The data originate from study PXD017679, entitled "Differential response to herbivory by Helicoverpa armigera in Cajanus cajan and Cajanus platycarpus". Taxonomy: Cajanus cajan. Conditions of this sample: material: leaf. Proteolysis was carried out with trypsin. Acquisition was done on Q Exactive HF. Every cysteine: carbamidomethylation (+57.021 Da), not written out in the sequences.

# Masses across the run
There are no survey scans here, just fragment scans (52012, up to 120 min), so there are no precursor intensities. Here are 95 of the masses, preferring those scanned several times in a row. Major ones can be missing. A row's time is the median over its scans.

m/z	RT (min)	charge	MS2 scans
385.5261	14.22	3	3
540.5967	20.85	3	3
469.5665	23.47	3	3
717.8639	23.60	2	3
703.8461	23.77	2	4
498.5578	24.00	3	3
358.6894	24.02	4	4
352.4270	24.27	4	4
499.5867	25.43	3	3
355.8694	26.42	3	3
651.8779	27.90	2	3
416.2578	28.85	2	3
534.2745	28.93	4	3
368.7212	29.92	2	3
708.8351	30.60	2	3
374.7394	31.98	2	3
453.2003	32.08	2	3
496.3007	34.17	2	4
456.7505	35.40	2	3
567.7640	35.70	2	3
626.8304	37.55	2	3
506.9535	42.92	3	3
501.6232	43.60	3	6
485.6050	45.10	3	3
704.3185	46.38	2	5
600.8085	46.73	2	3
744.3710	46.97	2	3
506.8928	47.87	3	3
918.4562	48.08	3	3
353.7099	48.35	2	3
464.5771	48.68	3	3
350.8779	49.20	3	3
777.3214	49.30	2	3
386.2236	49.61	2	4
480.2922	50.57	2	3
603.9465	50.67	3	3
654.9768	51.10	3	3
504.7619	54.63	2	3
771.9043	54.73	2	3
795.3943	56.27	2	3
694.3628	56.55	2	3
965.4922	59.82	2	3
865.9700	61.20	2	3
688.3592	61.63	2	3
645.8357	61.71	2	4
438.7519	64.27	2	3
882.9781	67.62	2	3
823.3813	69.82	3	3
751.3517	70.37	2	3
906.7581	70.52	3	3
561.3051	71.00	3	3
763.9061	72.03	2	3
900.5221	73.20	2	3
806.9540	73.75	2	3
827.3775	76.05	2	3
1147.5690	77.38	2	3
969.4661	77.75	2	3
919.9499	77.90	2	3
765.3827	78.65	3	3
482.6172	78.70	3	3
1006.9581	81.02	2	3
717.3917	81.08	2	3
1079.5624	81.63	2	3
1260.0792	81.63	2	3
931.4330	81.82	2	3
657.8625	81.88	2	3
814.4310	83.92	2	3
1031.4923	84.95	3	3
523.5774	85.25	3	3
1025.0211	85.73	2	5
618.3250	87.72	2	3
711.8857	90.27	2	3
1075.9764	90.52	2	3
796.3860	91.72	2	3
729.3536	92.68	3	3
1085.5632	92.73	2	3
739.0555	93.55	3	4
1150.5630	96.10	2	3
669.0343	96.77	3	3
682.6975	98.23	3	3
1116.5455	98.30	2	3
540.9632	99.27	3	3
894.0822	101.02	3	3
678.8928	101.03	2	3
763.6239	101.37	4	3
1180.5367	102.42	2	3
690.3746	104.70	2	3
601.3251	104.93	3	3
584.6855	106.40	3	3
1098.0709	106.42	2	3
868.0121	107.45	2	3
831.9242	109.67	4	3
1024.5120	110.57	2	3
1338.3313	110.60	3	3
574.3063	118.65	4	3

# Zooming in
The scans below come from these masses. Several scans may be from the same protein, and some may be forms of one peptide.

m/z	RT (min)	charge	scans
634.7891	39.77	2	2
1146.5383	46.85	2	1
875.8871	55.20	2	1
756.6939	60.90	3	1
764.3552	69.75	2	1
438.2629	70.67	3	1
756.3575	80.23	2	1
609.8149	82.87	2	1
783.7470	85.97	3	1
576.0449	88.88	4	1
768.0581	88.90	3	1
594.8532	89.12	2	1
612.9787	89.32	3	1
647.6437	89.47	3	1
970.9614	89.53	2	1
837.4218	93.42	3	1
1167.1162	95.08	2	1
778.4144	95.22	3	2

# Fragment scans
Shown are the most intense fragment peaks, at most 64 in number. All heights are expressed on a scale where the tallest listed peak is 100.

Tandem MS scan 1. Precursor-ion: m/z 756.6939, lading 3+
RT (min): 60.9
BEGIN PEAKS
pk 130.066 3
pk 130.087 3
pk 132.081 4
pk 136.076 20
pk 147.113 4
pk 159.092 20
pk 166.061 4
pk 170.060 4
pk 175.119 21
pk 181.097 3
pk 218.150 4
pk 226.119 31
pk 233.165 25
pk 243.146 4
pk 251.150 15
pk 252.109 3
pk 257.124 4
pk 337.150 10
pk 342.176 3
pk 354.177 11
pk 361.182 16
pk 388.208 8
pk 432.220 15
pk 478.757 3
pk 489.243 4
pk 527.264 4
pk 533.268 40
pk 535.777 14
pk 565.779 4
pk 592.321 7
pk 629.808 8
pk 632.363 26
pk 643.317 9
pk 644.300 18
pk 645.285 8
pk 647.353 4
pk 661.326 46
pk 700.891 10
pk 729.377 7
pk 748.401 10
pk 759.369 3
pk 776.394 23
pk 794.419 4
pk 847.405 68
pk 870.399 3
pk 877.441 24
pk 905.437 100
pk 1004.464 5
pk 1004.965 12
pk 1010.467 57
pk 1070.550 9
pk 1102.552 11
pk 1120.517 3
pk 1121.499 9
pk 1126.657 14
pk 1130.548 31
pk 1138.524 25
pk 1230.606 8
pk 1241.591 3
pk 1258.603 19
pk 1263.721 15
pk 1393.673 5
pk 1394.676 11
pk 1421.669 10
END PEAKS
Top hit: FITREEEPQQYWQTAGER
Confidence: 99%
Peak identities: imm. Y (136.076), imm. W (159.092), y(1) (175.119), y(3)^2 (181.097), int PQ (226.119), a(2) (233.165), int QQ (257.124), int PQQ (354.177), y(3) (361.182), y(4) (432.220), y(5) (533.268), b(9)^2 (565.779), b(10)^2 (629.808), y(6)-H2O (643.317), y(6)-NH3 (644.300), b(5) (647.353), y(6) (661.326), a(6) (748.401), b(6)-NH3 (759.369), b(6) (776.394), y(7) (847.405), a(7) (877.441), b(7) (905.437), y(16)^2 (1004.464), y(8) (1010.467), a(9) (1102.552), y(9)-H2O (1120.517), y(9)-NH3 (1121.499), b(9) (1130.548), y(9) (1138.524), a(10) (1230.606), b(10)-NH3 (1241.591), b(10) (1258.603), a(11) (1393.673), b(11) (1421.669)

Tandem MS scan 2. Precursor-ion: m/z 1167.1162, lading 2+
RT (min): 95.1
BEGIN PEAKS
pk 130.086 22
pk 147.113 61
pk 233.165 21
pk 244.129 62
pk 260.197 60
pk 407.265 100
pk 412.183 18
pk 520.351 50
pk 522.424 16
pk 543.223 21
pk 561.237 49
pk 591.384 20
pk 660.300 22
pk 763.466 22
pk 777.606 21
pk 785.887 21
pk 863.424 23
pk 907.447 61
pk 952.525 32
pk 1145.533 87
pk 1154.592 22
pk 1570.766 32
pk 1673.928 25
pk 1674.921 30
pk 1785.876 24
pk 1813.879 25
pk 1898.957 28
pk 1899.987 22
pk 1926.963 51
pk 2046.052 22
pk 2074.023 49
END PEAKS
Top hit: SGVADMVNTGGRPGSAITAALFLK
Confidence: 90%
Peak identities: y(1)-NH3 (130.086), y(1) (147.113), b(3) (244.129), y(2) (260.197), y(3) (407.265), b(5)-H2O (412.183), y(4) (520.351), b(6)-H2O (543.223), b(6) (561.237), y(5) (591.384), b(7) (660.300), y(7) (763.466), b(17)^2 (785.887), b(19)-NH3^2 (863.424), b(20)^2 (907.447), y(19)^2 (952.525), b(12) (1145.533), b(17) (1570.766), y(17) (1673.928), y(17) isotope (1674.921), b(20) (1813.879), b(21) (1926.963), a(22) (2046.052), b(22) (2074.023)

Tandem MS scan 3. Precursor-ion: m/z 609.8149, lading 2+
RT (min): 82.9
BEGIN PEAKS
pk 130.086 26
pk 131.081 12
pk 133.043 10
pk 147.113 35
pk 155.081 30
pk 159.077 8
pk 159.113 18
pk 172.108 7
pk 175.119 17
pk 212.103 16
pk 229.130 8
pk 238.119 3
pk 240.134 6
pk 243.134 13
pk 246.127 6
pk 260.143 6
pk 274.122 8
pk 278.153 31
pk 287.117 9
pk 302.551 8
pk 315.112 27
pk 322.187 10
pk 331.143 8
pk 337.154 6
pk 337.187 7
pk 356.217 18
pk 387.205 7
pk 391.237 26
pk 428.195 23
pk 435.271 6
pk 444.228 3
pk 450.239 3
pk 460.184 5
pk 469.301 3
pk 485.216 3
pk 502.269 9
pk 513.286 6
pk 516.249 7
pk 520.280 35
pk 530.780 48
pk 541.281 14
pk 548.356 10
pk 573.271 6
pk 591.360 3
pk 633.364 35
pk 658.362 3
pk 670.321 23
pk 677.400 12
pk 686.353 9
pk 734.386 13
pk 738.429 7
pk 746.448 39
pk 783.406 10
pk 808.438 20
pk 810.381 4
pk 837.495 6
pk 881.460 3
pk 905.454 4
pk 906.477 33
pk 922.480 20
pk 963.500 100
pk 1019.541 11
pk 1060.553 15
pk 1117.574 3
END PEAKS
Top hit: TGPGCLIELMK
Confidence: 99%
Peak identities: y(1)-NH3 (130.086), a(2) (131.081), imm. C(cam) (133.043), y(1) (147.113), int GP (155.081), b(2) (159.077), int GPG (212.103), b(3)-H2O (238.119), int IE (243.134), int CL-CO (246.127), y(2)-H2O (260.143), int CL (274.122), y(2) (278.153), int PGC (315.112), int GCL (331.143), int LIE (356.217), int CLI (387.205), y(3) (391.237), int PGCL (428.195), int GCLI (444.228), int LIEL (469.301), y(4)-H2O (502.269), int CLIE (516.249), y(4) (520.280), y(9)^2 (530.780), int PGCLI (541.281), y(5) (633.364), int PGCLIE (670.321), y(6) (746.448), b(8)-H2O (810.381), y(7) (906.477), y(8) (963.500), y(9) (1060.553), y(10) (1117.574)

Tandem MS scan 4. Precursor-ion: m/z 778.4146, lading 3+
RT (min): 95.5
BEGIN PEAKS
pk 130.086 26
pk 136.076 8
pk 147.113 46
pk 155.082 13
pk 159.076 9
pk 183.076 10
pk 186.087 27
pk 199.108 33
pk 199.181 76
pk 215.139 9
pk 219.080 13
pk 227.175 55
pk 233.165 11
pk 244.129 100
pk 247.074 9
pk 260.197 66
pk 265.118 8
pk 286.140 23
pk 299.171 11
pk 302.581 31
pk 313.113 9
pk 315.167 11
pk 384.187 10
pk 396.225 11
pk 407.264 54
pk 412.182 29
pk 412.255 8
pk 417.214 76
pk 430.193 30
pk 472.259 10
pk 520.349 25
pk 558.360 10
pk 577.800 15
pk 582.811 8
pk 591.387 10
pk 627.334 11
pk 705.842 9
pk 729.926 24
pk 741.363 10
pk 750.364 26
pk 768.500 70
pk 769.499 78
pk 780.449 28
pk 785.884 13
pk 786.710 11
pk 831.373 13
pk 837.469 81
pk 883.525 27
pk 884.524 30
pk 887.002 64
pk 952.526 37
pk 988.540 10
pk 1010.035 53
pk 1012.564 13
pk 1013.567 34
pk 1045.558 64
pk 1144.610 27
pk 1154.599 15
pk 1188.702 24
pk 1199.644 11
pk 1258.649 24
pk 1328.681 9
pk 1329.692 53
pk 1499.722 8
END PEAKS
Same neutral mass as scan 2, at another charge and at about the same time. Recurring here: scan 2's b(3), b(17)^2, y(1), y(2), y(3), y(4), y(5) and y(19)^2.
Top hit: SGVADMVNTGGRPGSAITAALFLK
Confidence: 99%
Peak identities: y(1)-NH3 (130.086), y(1) (147.113), int PG (155.082), int TG (159.076), int IT (215.139), int DM-CO (219.080), b(3) (244.129), int DM (247.074), y(2) (260.197), int VAD (286.140), b(4) (315.167), y(3) (407.264), b(5)-H2O (412.182), b(5) (430.193), y(4) (520.349), y(5) (591.387), y(15)^2 (729.926), y(16)^2 (780.449), b(17)^2 (785.884), y(17)^2 (837.469), y(18)^2 (887.002), y(19)^2 (952.526), y(20)^2 (1010.035), y(21)^2 (1045.558), y(12) (1188.702)

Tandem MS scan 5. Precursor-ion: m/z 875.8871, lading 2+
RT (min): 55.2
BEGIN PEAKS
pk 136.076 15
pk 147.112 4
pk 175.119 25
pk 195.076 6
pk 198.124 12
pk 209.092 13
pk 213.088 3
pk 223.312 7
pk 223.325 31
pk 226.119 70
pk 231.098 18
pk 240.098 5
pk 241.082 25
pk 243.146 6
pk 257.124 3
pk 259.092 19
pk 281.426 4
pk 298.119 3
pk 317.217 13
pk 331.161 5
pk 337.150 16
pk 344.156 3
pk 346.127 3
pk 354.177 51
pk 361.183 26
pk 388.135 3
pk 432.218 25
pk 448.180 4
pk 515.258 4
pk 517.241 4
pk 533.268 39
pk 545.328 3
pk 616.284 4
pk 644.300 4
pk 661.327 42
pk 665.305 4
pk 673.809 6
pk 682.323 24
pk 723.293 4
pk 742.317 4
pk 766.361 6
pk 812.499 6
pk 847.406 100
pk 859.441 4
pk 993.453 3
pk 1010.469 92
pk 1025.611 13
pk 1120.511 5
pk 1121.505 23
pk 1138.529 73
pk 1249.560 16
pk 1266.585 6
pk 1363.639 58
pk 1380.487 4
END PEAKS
Against scan 1, the neutral mass is about 517.30 Da lighter. Recurring here: scan 1's y(1), y(3), y(4), y(5), y(6), y(7), y(8) and y(9). Moved by the same mass: scan 1's b(6) to 259.092 (b(2) here), b(7) to 388.135 (b(3) here).
Top hit: EEEPQQYWQTAGER
Confidence: 99%
Peak identities: imm. Y (136.076), y(1) (175.119), int PQ-CO (198.124), int PQ (226.119), a(2) (231.098), b(2)-H2O (241.082), int QQ (257.124), b(2) (259.092), y(3)-NH3 (344.156), int PQQ (354.177), y(3) (361.183), b(3) (388.135), y(4) (432.218), y(5)-H2O (515.258), int PQQY (517.241), y(5) (533.268), y(6)-NH3 (644.300), y(6) (661.327), y(11)-NH3^2 (673.809), y(11)^2 (682.323), b(6)-H2O (723.293), y(7) (847.406), y(8) (1010.469), y(9)-H2O (1120.511), y(9)-NH3 (1121.505), y(9) (1138.529), y(10)-NH3 (1249.560), y(10) (1266.585), y(11) (1363.639)

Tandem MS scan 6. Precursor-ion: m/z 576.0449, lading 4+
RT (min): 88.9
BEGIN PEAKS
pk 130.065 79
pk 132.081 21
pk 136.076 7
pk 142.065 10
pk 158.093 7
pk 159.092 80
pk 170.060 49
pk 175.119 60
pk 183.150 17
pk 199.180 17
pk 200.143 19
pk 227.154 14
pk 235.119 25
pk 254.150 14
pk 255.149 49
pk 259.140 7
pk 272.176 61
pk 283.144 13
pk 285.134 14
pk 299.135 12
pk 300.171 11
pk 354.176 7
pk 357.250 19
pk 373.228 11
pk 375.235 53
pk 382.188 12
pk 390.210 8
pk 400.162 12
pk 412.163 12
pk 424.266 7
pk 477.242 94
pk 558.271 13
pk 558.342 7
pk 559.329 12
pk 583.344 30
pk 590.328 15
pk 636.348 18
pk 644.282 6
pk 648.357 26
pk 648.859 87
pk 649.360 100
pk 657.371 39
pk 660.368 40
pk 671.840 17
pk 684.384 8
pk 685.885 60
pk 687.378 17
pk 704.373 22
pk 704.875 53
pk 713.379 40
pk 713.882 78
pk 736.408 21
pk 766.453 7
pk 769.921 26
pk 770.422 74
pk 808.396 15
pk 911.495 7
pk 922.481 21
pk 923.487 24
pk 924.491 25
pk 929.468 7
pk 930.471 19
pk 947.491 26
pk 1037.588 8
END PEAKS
Top hit: FPHFDWTGPLRPYPISSQR
Confidence: 99%
Peak identities: imm. Y (136.076), y(1)-NH3 (158.093), imm. W (159.092), y(1) (175.119), b(3) (382.188), y(3) (390.210), int HFD (400.162), int GPLR (424.266), y(4) (477.242), y(5) (590.328), b(5) (644.282), y(11)-NH3^2 (648.859), y(11)-NH3^2 isotope (649.360), y(11)^2 (657.371), y(12)^2 (685.885), y(6) (687.378), y(13)^2 (736.408), y(8)-NH3 (930.471), y(8) (947.491)

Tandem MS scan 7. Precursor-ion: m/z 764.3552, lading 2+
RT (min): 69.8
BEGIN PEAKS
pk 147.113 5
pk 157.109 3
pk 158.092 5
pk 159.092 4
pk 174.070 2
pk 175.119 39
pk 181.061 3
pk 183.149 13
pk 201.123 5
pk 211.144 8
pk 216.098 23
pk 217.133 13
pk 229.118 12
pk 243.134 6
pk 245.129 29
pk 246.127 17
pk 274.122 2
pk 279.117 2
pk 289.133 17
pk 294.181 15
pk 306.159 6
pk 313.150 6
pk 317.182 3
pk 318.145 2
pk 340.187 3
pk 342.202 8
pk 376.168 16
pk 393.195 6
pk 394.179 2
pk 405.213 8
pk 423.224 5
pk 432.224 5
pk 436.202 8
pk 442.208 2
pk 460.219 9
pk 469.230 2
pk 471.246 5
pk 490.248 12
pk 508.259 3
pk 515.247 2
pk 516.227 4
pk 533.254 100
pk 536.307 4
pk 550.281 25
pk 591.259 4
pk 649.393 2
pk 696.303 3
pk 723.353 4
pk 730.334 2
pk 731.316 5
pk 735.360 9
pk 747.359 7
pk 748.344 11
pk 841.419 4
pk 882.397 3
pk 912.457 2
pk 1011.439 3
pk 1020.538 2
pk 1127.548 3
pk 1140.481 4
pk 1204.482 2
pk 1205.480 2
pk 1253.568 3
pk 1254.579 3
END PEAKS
Top hit: LPLEESYWESM(ox)K
Confidence: 90%
Peak identities: y(1) (147.113), imm. W (159.092), a(2) (183.149), b(2) (211.144), y(3)-CH4SO (317.182), y(5) (696.303), y(7)-CH4SO (882.397), y(8)-CH4SO (1011.439), y(9)-CH4SO (1140.481), y(9) (1204.482), y(9) isotope (1205.480), y(10)-CH4SO (1253.568), y(10)-CH4SO isotope (1254.579)

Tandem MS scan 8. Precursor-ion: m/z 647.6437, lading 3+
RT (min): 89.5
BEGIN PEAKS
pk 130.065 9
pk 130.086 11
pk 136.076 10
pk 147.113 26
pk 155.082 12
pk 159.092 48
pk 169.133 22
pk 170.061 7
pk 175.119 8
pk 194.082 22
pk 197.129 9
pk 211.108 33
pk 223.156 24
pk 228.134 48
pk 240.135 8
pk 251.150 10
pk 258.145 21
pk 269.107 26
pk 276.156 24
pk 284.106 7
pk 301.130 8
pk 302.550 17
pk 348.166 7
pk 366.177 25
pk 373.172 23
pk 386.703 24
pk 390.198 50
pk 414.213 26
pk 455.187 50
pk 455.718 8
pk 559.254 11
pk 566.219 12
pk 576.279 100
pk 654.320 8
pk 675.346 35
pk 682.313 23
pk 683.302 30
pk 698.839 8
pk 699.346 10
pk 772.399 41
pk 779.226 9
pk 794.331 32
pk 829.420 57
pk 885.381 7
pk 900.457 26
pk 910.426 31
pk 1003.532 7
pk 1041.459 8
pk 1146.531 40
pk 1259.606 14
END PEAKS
Top hit: VQWMHIDMAGPVWNEK
Confidence: 99%
Peak identities: y(1)-NH3 (130.086), y(1) (147.113), int GP (155.082), imm. W (159.092), int PV-CO (169.133), int PV (197.129), b(2)-NH3 (211.108), int HI-CO (223.156), b(2) (228.134), int HI (251.150), y(2)-H2O (258.145), int MH (269.107), y(2) (276.156), int WN (301.130), int HID (366.177), y(3)-NH3 (373.172), y(6)^2 (386.703), y(3) (390.198), b(3) (414.213), int WMH (455.187), b(7)^2 (455.718), y(4)-NH3 (559.254), y(4) (576.279), a(5) (654.320), y(5) (675.346), b(5) (682.313), y(12)^2 (698.839), y(12)^2 isotope (699.346), y(6) (772.399), y(7) (829.420), y(8) (900.457), b(7) (910.426), b(8) (1041.459), y(10) (1146.531), y(11) (1259.606)

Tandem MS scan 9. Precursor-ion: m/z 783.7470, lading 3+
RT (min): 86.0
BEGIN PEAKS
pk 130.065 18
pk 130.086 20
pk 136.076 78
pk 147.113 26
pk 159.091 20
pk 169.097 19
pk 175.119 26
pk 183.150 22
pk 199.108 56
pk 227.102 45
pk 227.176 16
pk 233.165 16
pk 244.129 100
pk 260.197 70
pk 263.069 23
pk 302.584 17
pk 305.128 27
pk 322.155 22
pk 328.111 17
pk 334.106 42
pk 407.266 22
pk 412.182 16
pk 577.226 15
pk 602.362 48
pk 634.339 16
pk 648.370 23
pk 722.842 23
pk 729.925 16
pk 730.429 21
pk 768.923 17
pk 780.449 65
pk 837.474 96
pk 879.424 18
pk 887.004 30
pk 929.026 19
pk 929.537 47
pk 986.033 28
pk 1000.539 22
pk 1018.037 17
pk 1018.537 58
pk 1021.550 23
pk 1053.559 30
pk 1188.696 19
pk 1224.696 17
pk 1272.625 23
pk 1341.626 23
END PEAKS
Compared with scan 4, the neutral mass is about 16.00 Da heavier. Recurring here: scan 4's y(1), y(2), y(3), y(12), y(15)^2, y(16)^2, y(17)^2 and y(18)^2. Moved by the same mass, divided by the ion's charge: that scan's y(20)^2 to 1018.037, y(21)^2 to 1053.559.
Top hit: SGVADM(ox)VNTGGRPGSAITAALFLK
Confidence: 90%
Peak identities: y(1)-NH3 (130.086), y(1) (147.113), b(3) (244.129), y(2) (260.197), int ADM(ox) (334.106), y(3) (407.266), b(5)-H2O (412.182), b(6) (577.226), y(15)^2 (729.925), y(15)^2 isotope (730.429), y(16)^2 (780.449), y(17)^2 (837.474), y(18)^2 (887.004), y(20)-CH4SO^2 (986.033), y(20)^2 (1018.037), y(21)-CH4SO^2 (1021.550), y(21)^2 (1053.559), y(12) (1188.696)

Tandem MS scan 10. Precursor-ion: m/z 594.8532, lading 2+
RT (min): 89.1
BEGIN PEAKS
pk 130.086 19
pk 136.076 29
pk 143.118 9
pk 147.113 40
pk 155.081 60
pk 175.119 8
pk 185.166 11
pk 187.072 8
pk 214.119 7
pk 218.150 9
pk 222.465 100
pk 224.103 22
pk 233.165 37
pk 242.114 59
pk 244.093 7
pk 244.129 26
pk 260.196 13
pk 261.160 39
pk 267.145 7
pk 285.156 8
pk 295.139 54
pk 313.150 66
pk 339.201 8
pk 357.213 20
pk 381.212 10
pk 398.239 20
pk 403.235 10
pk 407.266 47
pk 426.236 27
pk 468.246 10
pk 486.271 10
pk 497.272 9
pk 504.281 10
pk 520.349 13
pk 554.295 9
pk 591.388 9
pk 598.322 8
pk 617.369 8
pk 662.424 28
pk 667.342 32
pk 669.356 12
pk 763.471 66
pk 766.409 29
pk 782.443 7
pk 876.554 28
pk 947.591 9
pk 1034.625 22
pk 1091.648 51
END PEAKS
Compared with scan 2, this peptide measures about 1144.53 Da lighter. The peaks in common include that scan's y(1), y(2), y(3), y(4), y(5) and y(7). Moved by the same mass: that scan's b(17) to 426.236 (b(5) here), b(20) to 669.356 (b(8) here), b(21) to 782.443 (b(9) here).
Top hit: PGSAITAALFLK
Confidence: 99%
Peak identities: y(1)-NH3 (130.086), y(1) (147.113), b(2) (155.081), a(3) (214.119), b(3)-H2O (224.103), int LF-CO (233.165), b(3) (242.114), int TAA (244.129), y(2) (260.196), int LF (261.160), a(4) (285.156), b(4)-H2O (295.139), b(4) (313.150), int AITA (357.213), a(5) (398.239), int AALF (403.235), y(3) (407.266), b(5) (426.236), y(4) (520.349), y(5) (591.388), b(7) (598.322), y(6) (662.424), b(8) (669.356), y(7) (763.471), b(9) (782.443), y(8) (876.554), y(9) (947.591), y(10) (1034.625), y(11) (1091.648)

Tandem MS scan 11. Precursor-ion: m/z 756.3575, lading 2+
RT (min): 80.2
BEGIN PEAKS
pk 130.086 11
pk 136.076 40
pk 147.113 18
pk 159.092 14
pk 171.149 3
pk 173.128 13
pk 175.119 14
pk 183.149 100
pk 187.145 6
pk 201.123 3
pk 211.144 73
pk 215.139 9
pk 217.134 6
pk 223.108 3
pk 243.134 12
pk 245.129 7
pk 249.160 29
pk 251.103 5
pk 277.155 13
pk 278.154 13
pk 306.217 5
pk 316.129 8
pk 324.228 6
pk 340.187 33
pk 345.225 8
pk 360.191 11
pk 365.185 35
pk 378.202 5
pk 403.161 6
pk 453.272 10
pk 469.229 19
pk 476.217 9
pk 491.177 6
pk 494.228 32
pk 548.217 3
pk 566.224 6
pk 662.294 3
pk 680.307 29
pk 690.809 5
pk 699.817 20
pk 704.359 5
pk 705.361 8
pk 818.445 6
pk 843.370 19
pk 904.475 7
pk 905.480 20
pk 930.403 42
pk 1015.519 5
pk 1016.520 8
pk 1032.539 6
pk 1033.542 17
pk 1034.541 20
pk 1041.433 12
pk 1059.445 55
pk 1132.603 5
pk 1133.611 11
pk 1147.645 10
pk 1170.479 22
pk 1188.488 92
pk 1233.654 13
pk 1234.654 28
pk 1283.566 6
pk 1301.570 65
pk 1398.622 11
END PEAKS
Relative to scan 7, this peptide measures about 16.00 Da lighter. The peaks in common include scan 7's b(2) and y(1). Moved by the same mass: that scan's y(5) to 680.307, y(9) to 1188.488.
Top hit: LPLEESYWESMK
Confidence: 99%
Peak identities: y(1)-NH3 (130.086), imm. Y (136.076), y(1) (147.113), imm. W (159.092), a(2) (183.149), b(2) (211.144), int LE-CO (215.139), int SY-CO (223.108), int LE (243.134), int SY (251.103), y(2) (278.154), b(3)-H2O (306.217), int WE (316.129), b(3) (324.228), int PLE (340.187), y(3) (365.185), int WES (403.161), b(4) (453.272), int PLEE (469.229), y(4)-H2O (476.217), y(4) (494.228), int ESYW (566.224), y(5)-H2O (662.294), y(5) (680.307), y(11)-H2O^2 (690.809), y(11)^2 (699.817), y(6) (843.370), y(7) (930.403), y(8)-H2O (1041.433), y(8) (1059.445), y(9)-H2O (1170.479), y(9) (1188.488), y(10)-H2O (1283.566), y(10) (1301.570), y(11) (1398.622)

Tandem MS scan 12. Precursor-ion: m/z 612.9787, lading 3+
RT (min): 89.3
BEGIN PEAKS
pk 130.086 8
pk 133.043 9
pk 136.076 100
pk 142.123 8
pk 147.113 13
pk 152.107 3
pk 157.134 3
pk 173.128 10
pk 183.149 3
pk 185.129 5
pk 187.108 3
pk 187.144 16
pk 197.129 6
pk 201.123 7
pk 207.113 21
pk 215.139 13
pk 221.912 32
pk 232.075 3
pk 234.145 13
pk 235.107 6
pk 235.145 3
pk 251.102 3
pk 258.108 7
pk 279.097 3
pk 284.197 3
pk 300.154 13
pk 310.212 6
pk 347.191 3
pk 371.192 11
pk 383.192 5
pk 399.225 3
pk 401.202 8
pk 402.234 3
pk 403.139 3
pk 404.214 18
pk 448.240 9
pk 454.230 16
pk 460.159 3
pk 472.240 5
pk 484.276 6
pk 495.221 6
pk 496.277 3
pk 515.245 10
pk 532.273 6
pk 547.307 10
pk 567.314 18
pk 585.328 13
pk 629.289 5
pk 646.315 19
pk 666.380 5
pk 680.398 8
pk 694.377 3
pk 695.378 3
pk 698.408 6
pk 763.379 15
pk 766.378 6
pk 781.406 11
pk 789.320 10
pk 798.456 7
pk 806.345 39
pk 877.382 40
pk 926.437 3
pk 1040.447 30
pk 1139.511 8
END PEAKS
Top hit: LTLADALVYACNQGAEK
Confidence: 99%
Peak identities: y(1)-NH3 (130.086), imm. C(cam) (133.043), imm. Y (136.076), y(1) (147.113), int LA-CO (157.134), int LA (185.129), a(2) (187.144), b(2)-H2O (197.129), int YA-CO (207.113), b(2) (215.139), int AC (232.075), int YA (235.107), int ADA (258.108), int ALV (284.197), int LAD (300.154), b(3)-H2O (310.212), y(3) (347.191), int LADA (371.192), int DALV (399.225), int TLAD (401.202), int CNQ (403.139), y(4) (404.214), int CNQG (460.159), b(5)-H2O (496.277), y(5)-NH3 (515.245), y(5) (532.273), b(6)-H2O (567.314), b(6) (585.328), y(6)-NH3 (629.289), y(6) (646.315), b(7)-H2O (680.398), b(7) (698.408), y(7)-NH3 (789.320), y(7) (806.345), y(8) (877.382), y(9) (1040.447), y(10) (1139.511)

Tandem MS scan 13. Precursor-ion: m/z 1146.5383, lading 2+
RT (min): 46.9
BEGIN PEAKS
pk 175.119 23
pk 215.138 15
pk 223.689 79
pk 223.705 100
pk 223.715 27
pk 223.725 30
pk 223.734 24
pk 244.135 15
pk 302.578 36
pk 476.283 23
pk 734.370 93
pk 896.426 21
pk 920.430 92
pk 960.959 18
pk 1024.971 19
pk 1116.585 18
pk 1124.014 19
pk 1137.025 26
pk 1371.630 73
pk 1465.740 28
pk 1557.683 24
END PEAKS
Top hit: no peptide assigned

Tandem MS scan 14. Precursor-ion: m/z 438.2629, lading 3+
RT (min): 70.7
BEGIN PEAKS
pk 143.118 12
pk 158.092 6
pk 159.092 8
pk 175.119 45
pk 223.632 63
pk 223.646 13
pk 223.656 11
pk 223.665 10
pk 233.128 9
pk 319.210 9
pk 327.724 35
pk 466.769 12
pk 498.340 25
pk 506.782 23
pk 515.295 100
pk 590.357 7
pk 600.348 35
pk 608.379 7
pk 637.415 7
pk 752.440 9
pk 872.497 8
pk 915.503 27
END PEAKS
Top hit: LGLPYDRPLLR
Confidence: 99%
Peak identities: a(2) (143.118), y(1)-NH3 (158.092), y(1) (175.119), y(5)-NH3^2 (319.210), y(5)^2 (327.724), y(7)^2 (466.769), y(4) (498.340), y(8)-NH3^2 (506.782), y(8)^2 (515.295), y(10)^2 (600.348), y(5)-NH3 (637.415), y(6)-NH3 (752.440), y(7)-NH3 (915.503)

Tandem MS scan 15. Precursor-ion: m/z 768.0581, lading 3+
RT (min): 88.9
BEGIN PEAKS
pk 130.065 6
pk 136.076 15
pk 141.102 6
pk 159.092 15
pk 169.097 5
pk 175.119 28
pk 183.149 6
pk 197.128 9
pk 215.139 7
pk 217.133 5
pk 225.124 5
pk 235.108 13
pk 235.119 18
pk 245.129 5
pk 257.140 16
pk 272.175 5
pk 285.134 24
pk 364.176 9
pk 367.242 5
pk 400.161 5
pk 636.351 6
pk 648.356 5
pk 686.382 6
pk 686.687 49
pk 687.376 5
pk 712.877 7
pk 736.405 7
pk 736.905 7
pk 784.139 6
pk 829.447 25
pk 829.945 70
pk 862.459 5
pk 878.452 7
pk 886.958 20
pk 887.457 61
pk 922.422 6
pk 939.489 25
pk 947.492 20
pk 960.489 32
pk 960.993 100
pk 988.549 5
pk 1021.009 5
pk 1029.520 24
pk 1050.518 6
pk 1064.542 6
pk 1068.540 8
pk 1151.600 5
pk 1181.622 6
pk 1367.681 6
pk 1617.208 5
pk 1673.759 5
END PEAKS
Top hit: FPHFDWTGPLRPYPISSQR picked at isotope +1
Confidence: 90%
Peak identities: imm. Y (136.076), imm. W (159.092), y(1) (175.119), a(2) (217.133), b(2) (245.129), b(3)-H2O (364.176), int PLR (367.242), int HFD (400.161), y(11)-H2O^2 (648.356), y(6) (687.376), y(13)^2 (736.405), y(13)^2 isotope (736.905), y(14)^2 (829.447), y(14)^2 isotope (829.945), y(15)-NH3^2 (878.452), y(15)^2 (886.958), y(15)^2 isotope (887.457), y(8) (947.492), y(16)^2 (960.489), y(16)^2 isotope (960.993), y(18)-H2O^2 (1068.540)

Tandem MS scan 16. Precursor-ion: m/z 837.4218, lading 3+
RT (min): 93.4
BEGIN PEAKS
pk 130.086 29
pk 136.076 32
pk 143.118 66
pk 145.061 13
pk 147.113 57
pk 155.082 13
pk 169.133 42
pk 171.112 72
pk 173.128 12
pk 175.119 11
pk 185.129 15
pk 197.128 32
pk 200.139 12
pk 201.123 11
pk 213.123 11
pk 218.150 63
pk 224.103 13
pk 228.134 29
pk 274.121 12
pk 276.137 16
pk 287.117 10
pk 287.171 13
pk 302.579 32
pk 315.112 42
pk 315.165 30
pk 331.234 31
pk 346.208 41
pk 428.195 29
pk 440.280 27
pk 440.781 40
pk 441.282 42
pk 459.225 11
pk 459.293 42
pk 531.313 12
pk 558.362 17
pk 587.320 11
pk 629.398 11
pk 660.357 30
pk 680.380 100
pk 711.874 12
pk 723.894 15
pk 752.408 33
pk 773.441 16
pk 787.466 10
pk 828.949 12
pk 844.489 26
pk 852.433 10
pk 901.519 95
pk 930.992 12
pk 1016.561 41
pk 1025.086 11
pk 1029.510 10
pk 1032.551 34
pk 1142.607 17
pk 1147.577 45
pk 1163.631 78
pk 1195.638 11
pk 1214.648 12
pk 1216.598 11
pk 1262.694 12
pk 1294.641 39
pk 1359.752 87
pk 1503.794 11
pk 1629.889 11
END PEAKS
Top hit: TGPGCLIELM(ox)KFDMGGSAAVLGAAK
Confidence: 98%
Peak identities: y(1)-NH3 (130.086), y(1) (147.113), y(2)-H2O (200.139), y(2)-NH3 (201.123), y(2) (218.150), a(3) (228.134), int PGC (315.112), y(4) (346.208), int PGCL (428.195), y(5) (459.293), y(6) (558.362), y(7) (629.398), y(15)^2 (711.874), y(9) (787.466), y(10) (844.489), y(11) (901.519), y(12) (1032.551), y(13) (1147.577), b(11) (1216.598), y(14) (1294.641)
Probable co-eluting peptide: GLGSPVFDKLEAELAK/2 at m/z 837.46, with b(2) (171.112), b(4) (315.165), y(3) (331.234), y(5) (531.313), y(6) (660.357), y(7) (773.441), y(9) (1016.561), y(10) (1163.631), b(12) (1214.648), y(11) (1262.694), y(12) (1359.752)

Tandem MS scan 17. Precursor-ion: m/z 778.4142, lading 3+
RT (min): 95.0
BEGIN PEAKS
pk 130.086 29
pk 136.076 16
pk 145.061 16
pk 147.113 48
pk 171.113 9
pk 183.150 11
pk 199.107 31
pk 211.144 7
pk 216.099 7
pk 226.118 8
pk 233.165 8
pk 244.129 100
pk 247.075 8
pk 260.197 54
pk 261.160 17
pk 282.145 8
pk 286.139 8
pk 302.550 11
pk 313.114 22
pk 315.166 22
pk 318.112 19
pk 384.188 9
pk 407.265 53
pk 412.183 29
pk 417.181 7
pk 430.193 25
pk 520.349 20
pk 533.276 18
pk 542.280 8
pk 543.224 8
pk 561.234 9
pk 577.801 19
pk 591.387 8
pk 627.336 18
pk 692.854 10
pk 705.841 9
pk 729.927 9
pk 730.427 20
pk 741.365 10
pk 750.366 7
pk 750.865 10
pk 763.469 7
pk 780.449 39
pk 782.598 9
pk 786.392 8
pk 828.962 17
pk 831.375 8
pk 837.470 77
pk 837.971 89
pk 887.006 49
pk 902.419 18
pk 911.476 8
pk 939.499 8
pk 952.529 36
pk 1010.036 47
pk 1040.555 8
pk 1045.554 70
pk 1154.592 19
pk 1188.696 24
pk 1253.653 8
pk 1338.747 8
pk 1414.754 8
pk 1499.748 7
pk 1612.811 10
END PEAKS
The same precursor as scan 4. The peaks in common include scan 4's y(12), y(15)^2, y(16)^2, y(17)^2, y(18)^2, y(19)^2, y(20)^2 and y(21)^2.
Top hit: SGVADMVNTGGRPGSAITAALFLK
Confidence: 99%
Peak identities: y(1)-NH3 (130.086), b(2) (145.061), y(1) (147.113), int VA (171.113), int NT (216.099), b(3)-H2O (226.118), int LF-CO (233.165), b(3) (244.129), int DM (247.075), y(2) (260.197), int LF (261.160), int VAD (286.139), b(4) (315.166), int ADM (318.112), y(3) (407.265), b(5)-H2O (412.183), int VADM (417.181), b(5) (430.193), y(4) (520.349), b(6)-H2O (543.224), b(6) (561.234), y(5) (591.387), y(15)^2 (729.927), y(7) (763.469), y(16)^2 (780.449), y(17)-NH3^2 (828.962), y(17)^2 (837.470), y(17)^2 isotope (837.971), y(18)^2 (887.006), y(19)^2 (952.529), y(20)^2 (1010.036), y(21)^2 (1045.554), y(12) (1188.696)

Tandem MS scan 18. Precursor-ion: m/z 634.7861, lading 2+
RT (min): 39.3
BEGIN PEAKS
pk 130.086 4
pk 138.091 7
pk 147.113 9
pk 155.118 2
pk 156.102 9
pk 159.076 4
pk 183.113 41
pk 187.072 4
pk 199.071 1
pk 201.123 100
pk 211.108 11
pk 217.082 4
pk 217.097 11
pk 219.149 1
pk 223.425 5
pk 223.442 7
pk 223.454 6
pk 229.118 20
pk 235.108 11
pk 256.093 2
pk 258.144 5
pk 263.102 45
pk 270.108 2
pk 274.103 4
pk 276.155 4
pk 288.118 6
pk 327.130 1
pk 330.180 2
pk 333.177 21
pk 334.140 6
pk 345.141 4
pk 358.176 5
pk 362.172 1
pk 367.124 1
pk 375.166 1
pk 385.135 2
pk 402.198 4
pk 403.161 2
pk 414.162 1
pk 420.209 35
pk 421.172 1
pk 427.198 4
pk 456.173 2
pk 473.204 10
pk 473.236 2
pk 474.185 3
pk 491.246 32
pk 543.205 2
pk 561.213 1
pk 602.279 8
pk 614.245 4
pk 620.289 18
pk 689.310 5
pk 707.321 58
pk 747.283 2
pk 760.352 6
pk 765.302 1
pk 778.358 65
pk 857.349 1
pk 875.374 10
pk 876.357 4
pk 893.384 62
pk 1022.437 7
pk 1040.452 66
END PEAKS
Top hit: EVFDASEASGEK
Confidence: 99%
Peak identities: y(1)-NH3 (130.086), y(1) (147.113), int AS (159.076), int DA (187.072), int SE-H2O (199.071), a(2) (201.123), b(2)-H2O (211.108), int SE (217.082), b(2) (229.118), int FD-CO (235.108), int DAS-H2O (256.093), y(2)-H2O (258.144), int FD (263.102), int ASE-H2O (270.108), int DAS (274.103), y(2) (276.155), int ASE (288.118), y(3) (333.177), int FDA (334.140), int EASG (345.141), b(3)-H2O (358.176), int VFD (362.172), y(4)-H2O (402.198), y(4) (420.209), int FDAS (421.172), b(4)-H2O (473.204), y(5)-H2O (473.236), y(5) (491.246), y(6)-H2O (602.279), y(6) (620.289), y(7)-H2O (689.310), y(7) (707.321), y(8)-H2O (760.352), y(8) (778.358), y(9)-H2O (875.374), y(9)-NH3 (876.357), y(9) (893.384), y(10)-H2O (1022.437), y(10) (1040.452)

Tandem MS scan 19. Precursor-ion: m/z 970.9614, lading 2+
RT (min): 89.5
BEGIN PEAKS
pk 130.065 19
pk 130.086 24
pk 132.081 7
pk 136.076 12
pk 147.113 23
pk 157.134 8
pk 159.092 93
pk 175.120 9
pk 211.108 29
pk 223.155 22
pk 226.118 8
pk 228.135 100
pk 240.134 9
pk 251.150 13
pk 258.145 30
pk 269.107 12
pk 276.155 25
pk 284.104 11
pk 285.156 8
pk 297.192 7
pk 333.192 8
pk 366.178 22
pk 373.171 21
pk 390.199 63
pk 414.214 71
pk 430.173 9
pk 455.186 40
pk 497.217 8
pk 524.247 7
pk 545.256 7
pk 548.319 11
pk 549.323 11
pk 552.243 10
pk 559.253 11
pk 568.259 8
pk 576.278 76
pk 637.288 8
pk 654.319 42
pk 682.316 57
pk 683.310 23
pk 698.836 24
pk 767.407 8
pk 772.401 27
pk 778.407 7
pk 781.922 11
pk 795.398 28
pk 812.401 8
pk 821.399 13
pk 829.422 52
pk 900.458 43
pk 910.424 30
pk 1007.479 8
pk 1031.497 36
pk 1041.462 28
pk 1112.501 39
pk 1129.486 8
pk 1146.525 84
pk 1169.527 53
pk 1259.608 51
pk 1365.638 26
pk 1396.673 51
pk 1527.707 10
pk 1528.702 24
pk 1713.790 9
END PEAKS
The same neutral mass as scan 8, in a different charge state and at about the same time. Shared peaks include scan 8's y(3), y(4), y(6), y(7), y(8), y(10), y(11) and y(12)^2.
Top hit: VQWMHIDMAGPVWNEK
Confidence: 99%
Peak identities: y(1)-NH3 (130.086), y(1) (147.113), imm. W (159.092), b(2)-NH3 (211.108), int HI-CO (223.155), int AGP (226.118), b(2) (228.135), int HI (251.150), y(2)-H2O (258.145), int MH (269.107), y(2) (276.155), int HID (366.178), y(3)-NH3 (373.171), y(3) (390.199), b(3) (414.214), int WNE (430.173), int WMH (455.186), int MHID (497.217), b(4) (545.256), y(4)-NH3 (559.253), y(4) (576.278), a(5) (654.319), b(5) (682.316), y(12)^2 (698.836), a(6) (767.407), y(6) (772.401), b(6) (795.398), y(7)-NH3 (812.401), y(7) (829.422), y(8) (900.458), b(7) (910.424), y(9) (1031.497), b(8) (1041.462), b(9) (1112.501), y(10) (1146.525), b(10) (1169.527), y(11) (1259.608), b(12) (1365.638), y(12) (1396.673), y(13) (1527.707), y(14) (1713.790)

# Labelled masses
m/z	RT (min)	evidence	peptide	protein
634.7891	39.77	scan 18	EVFDASEASGEK	Leucine aminopeptidase 1 (A0A151RXM3)
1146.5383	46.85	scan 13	unassigned	-
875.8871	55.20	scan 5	EEEPQQYWQTAGER	Transmembrane protein (A0A151S056)
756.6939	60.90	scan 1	FITREEEPQQYWQTAGER	Transmembrane protein (A0A151S056)
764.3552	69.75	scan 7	LPLEESYWESM(ox)K	Leucine aminopeptidase 1 (A0A151RXM3)
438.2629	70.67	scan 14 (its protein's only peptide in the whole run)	LGLPYDRPLLR	Probable Ufm1-specific protease (A0A151RVN8) (rests on one peptide)
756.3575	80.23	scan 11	LPLEESYWESMK	Leucine aminopeptidase 1 (A0A151RXM3)
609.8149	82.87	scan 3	TGPGCLIELMK	Leucine aminopeptidase 1 (A0A151RXM3)
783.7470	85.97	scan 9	SGVADM(ox)VNTGGRPGSAITAALFLK	Leucine aminopeptidase 1 (A0A151RXM3)
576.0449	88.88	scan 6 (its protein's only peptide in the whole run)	FPHFDWTGPLRPYPISSQR	Methionine aminopeptidase (A0A151UCH0) (rests on one peptide)
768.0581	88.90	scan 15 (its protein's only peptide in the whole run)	FPHFDWTGPLRPYPISSQR picked at isotope +1	Methionine aminopeptidase (A0A151UCH0) (rests on one peptide)
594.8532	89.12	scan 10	PGSAITAALFLK	Leucine aminopeptidase 1 (A0A151RXM3)
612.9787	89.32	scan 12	LTLADALVYACNQGAEK	Leucine aminopeptidase 1 (A0A151RXM3)
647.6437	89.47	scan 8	VQWMHIDMAGPVWNEK	Leucine aminopeptidase 1 (A0A151RXM3)
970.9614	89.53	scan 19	VQWMHIDMAGPVWNEK	Leucine aminopeptidase 1 (A0A151RXM3)
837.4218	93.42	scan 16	TGPGCLIELM(ox)KFDMGGSAAVLGAAK	Leucine aminopeptidase 1 (A0A151RXM3)
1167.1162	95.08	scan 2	SGVADMVNTGGRPGSAITAALFLK	Leucine aminopeptidase 1 (A0A151RXM3)
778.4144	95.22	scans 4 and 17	SGVADMVNTGGRPGSAITAALFLK	Leucine aminopeptidase 1 (A0A151RXM3)

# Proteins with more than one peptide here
- Scans 1 and 5: 2 peptides of Transmembrane protein (KK1_030200, A0A151S056). These scans cover residues 59-76 of its 115 residues.
- Scans 2, 3, 4, 7, 8, 9, 10, 11, 12, 16, 17, 18 and 19: 8 peptides of Leucine aminopeptidase 1 (KK1_031097, A0A151RXM3). These scans cover residues 358-382, 435-451, 483-494, 498-533 and 540-555 of its 576 residues.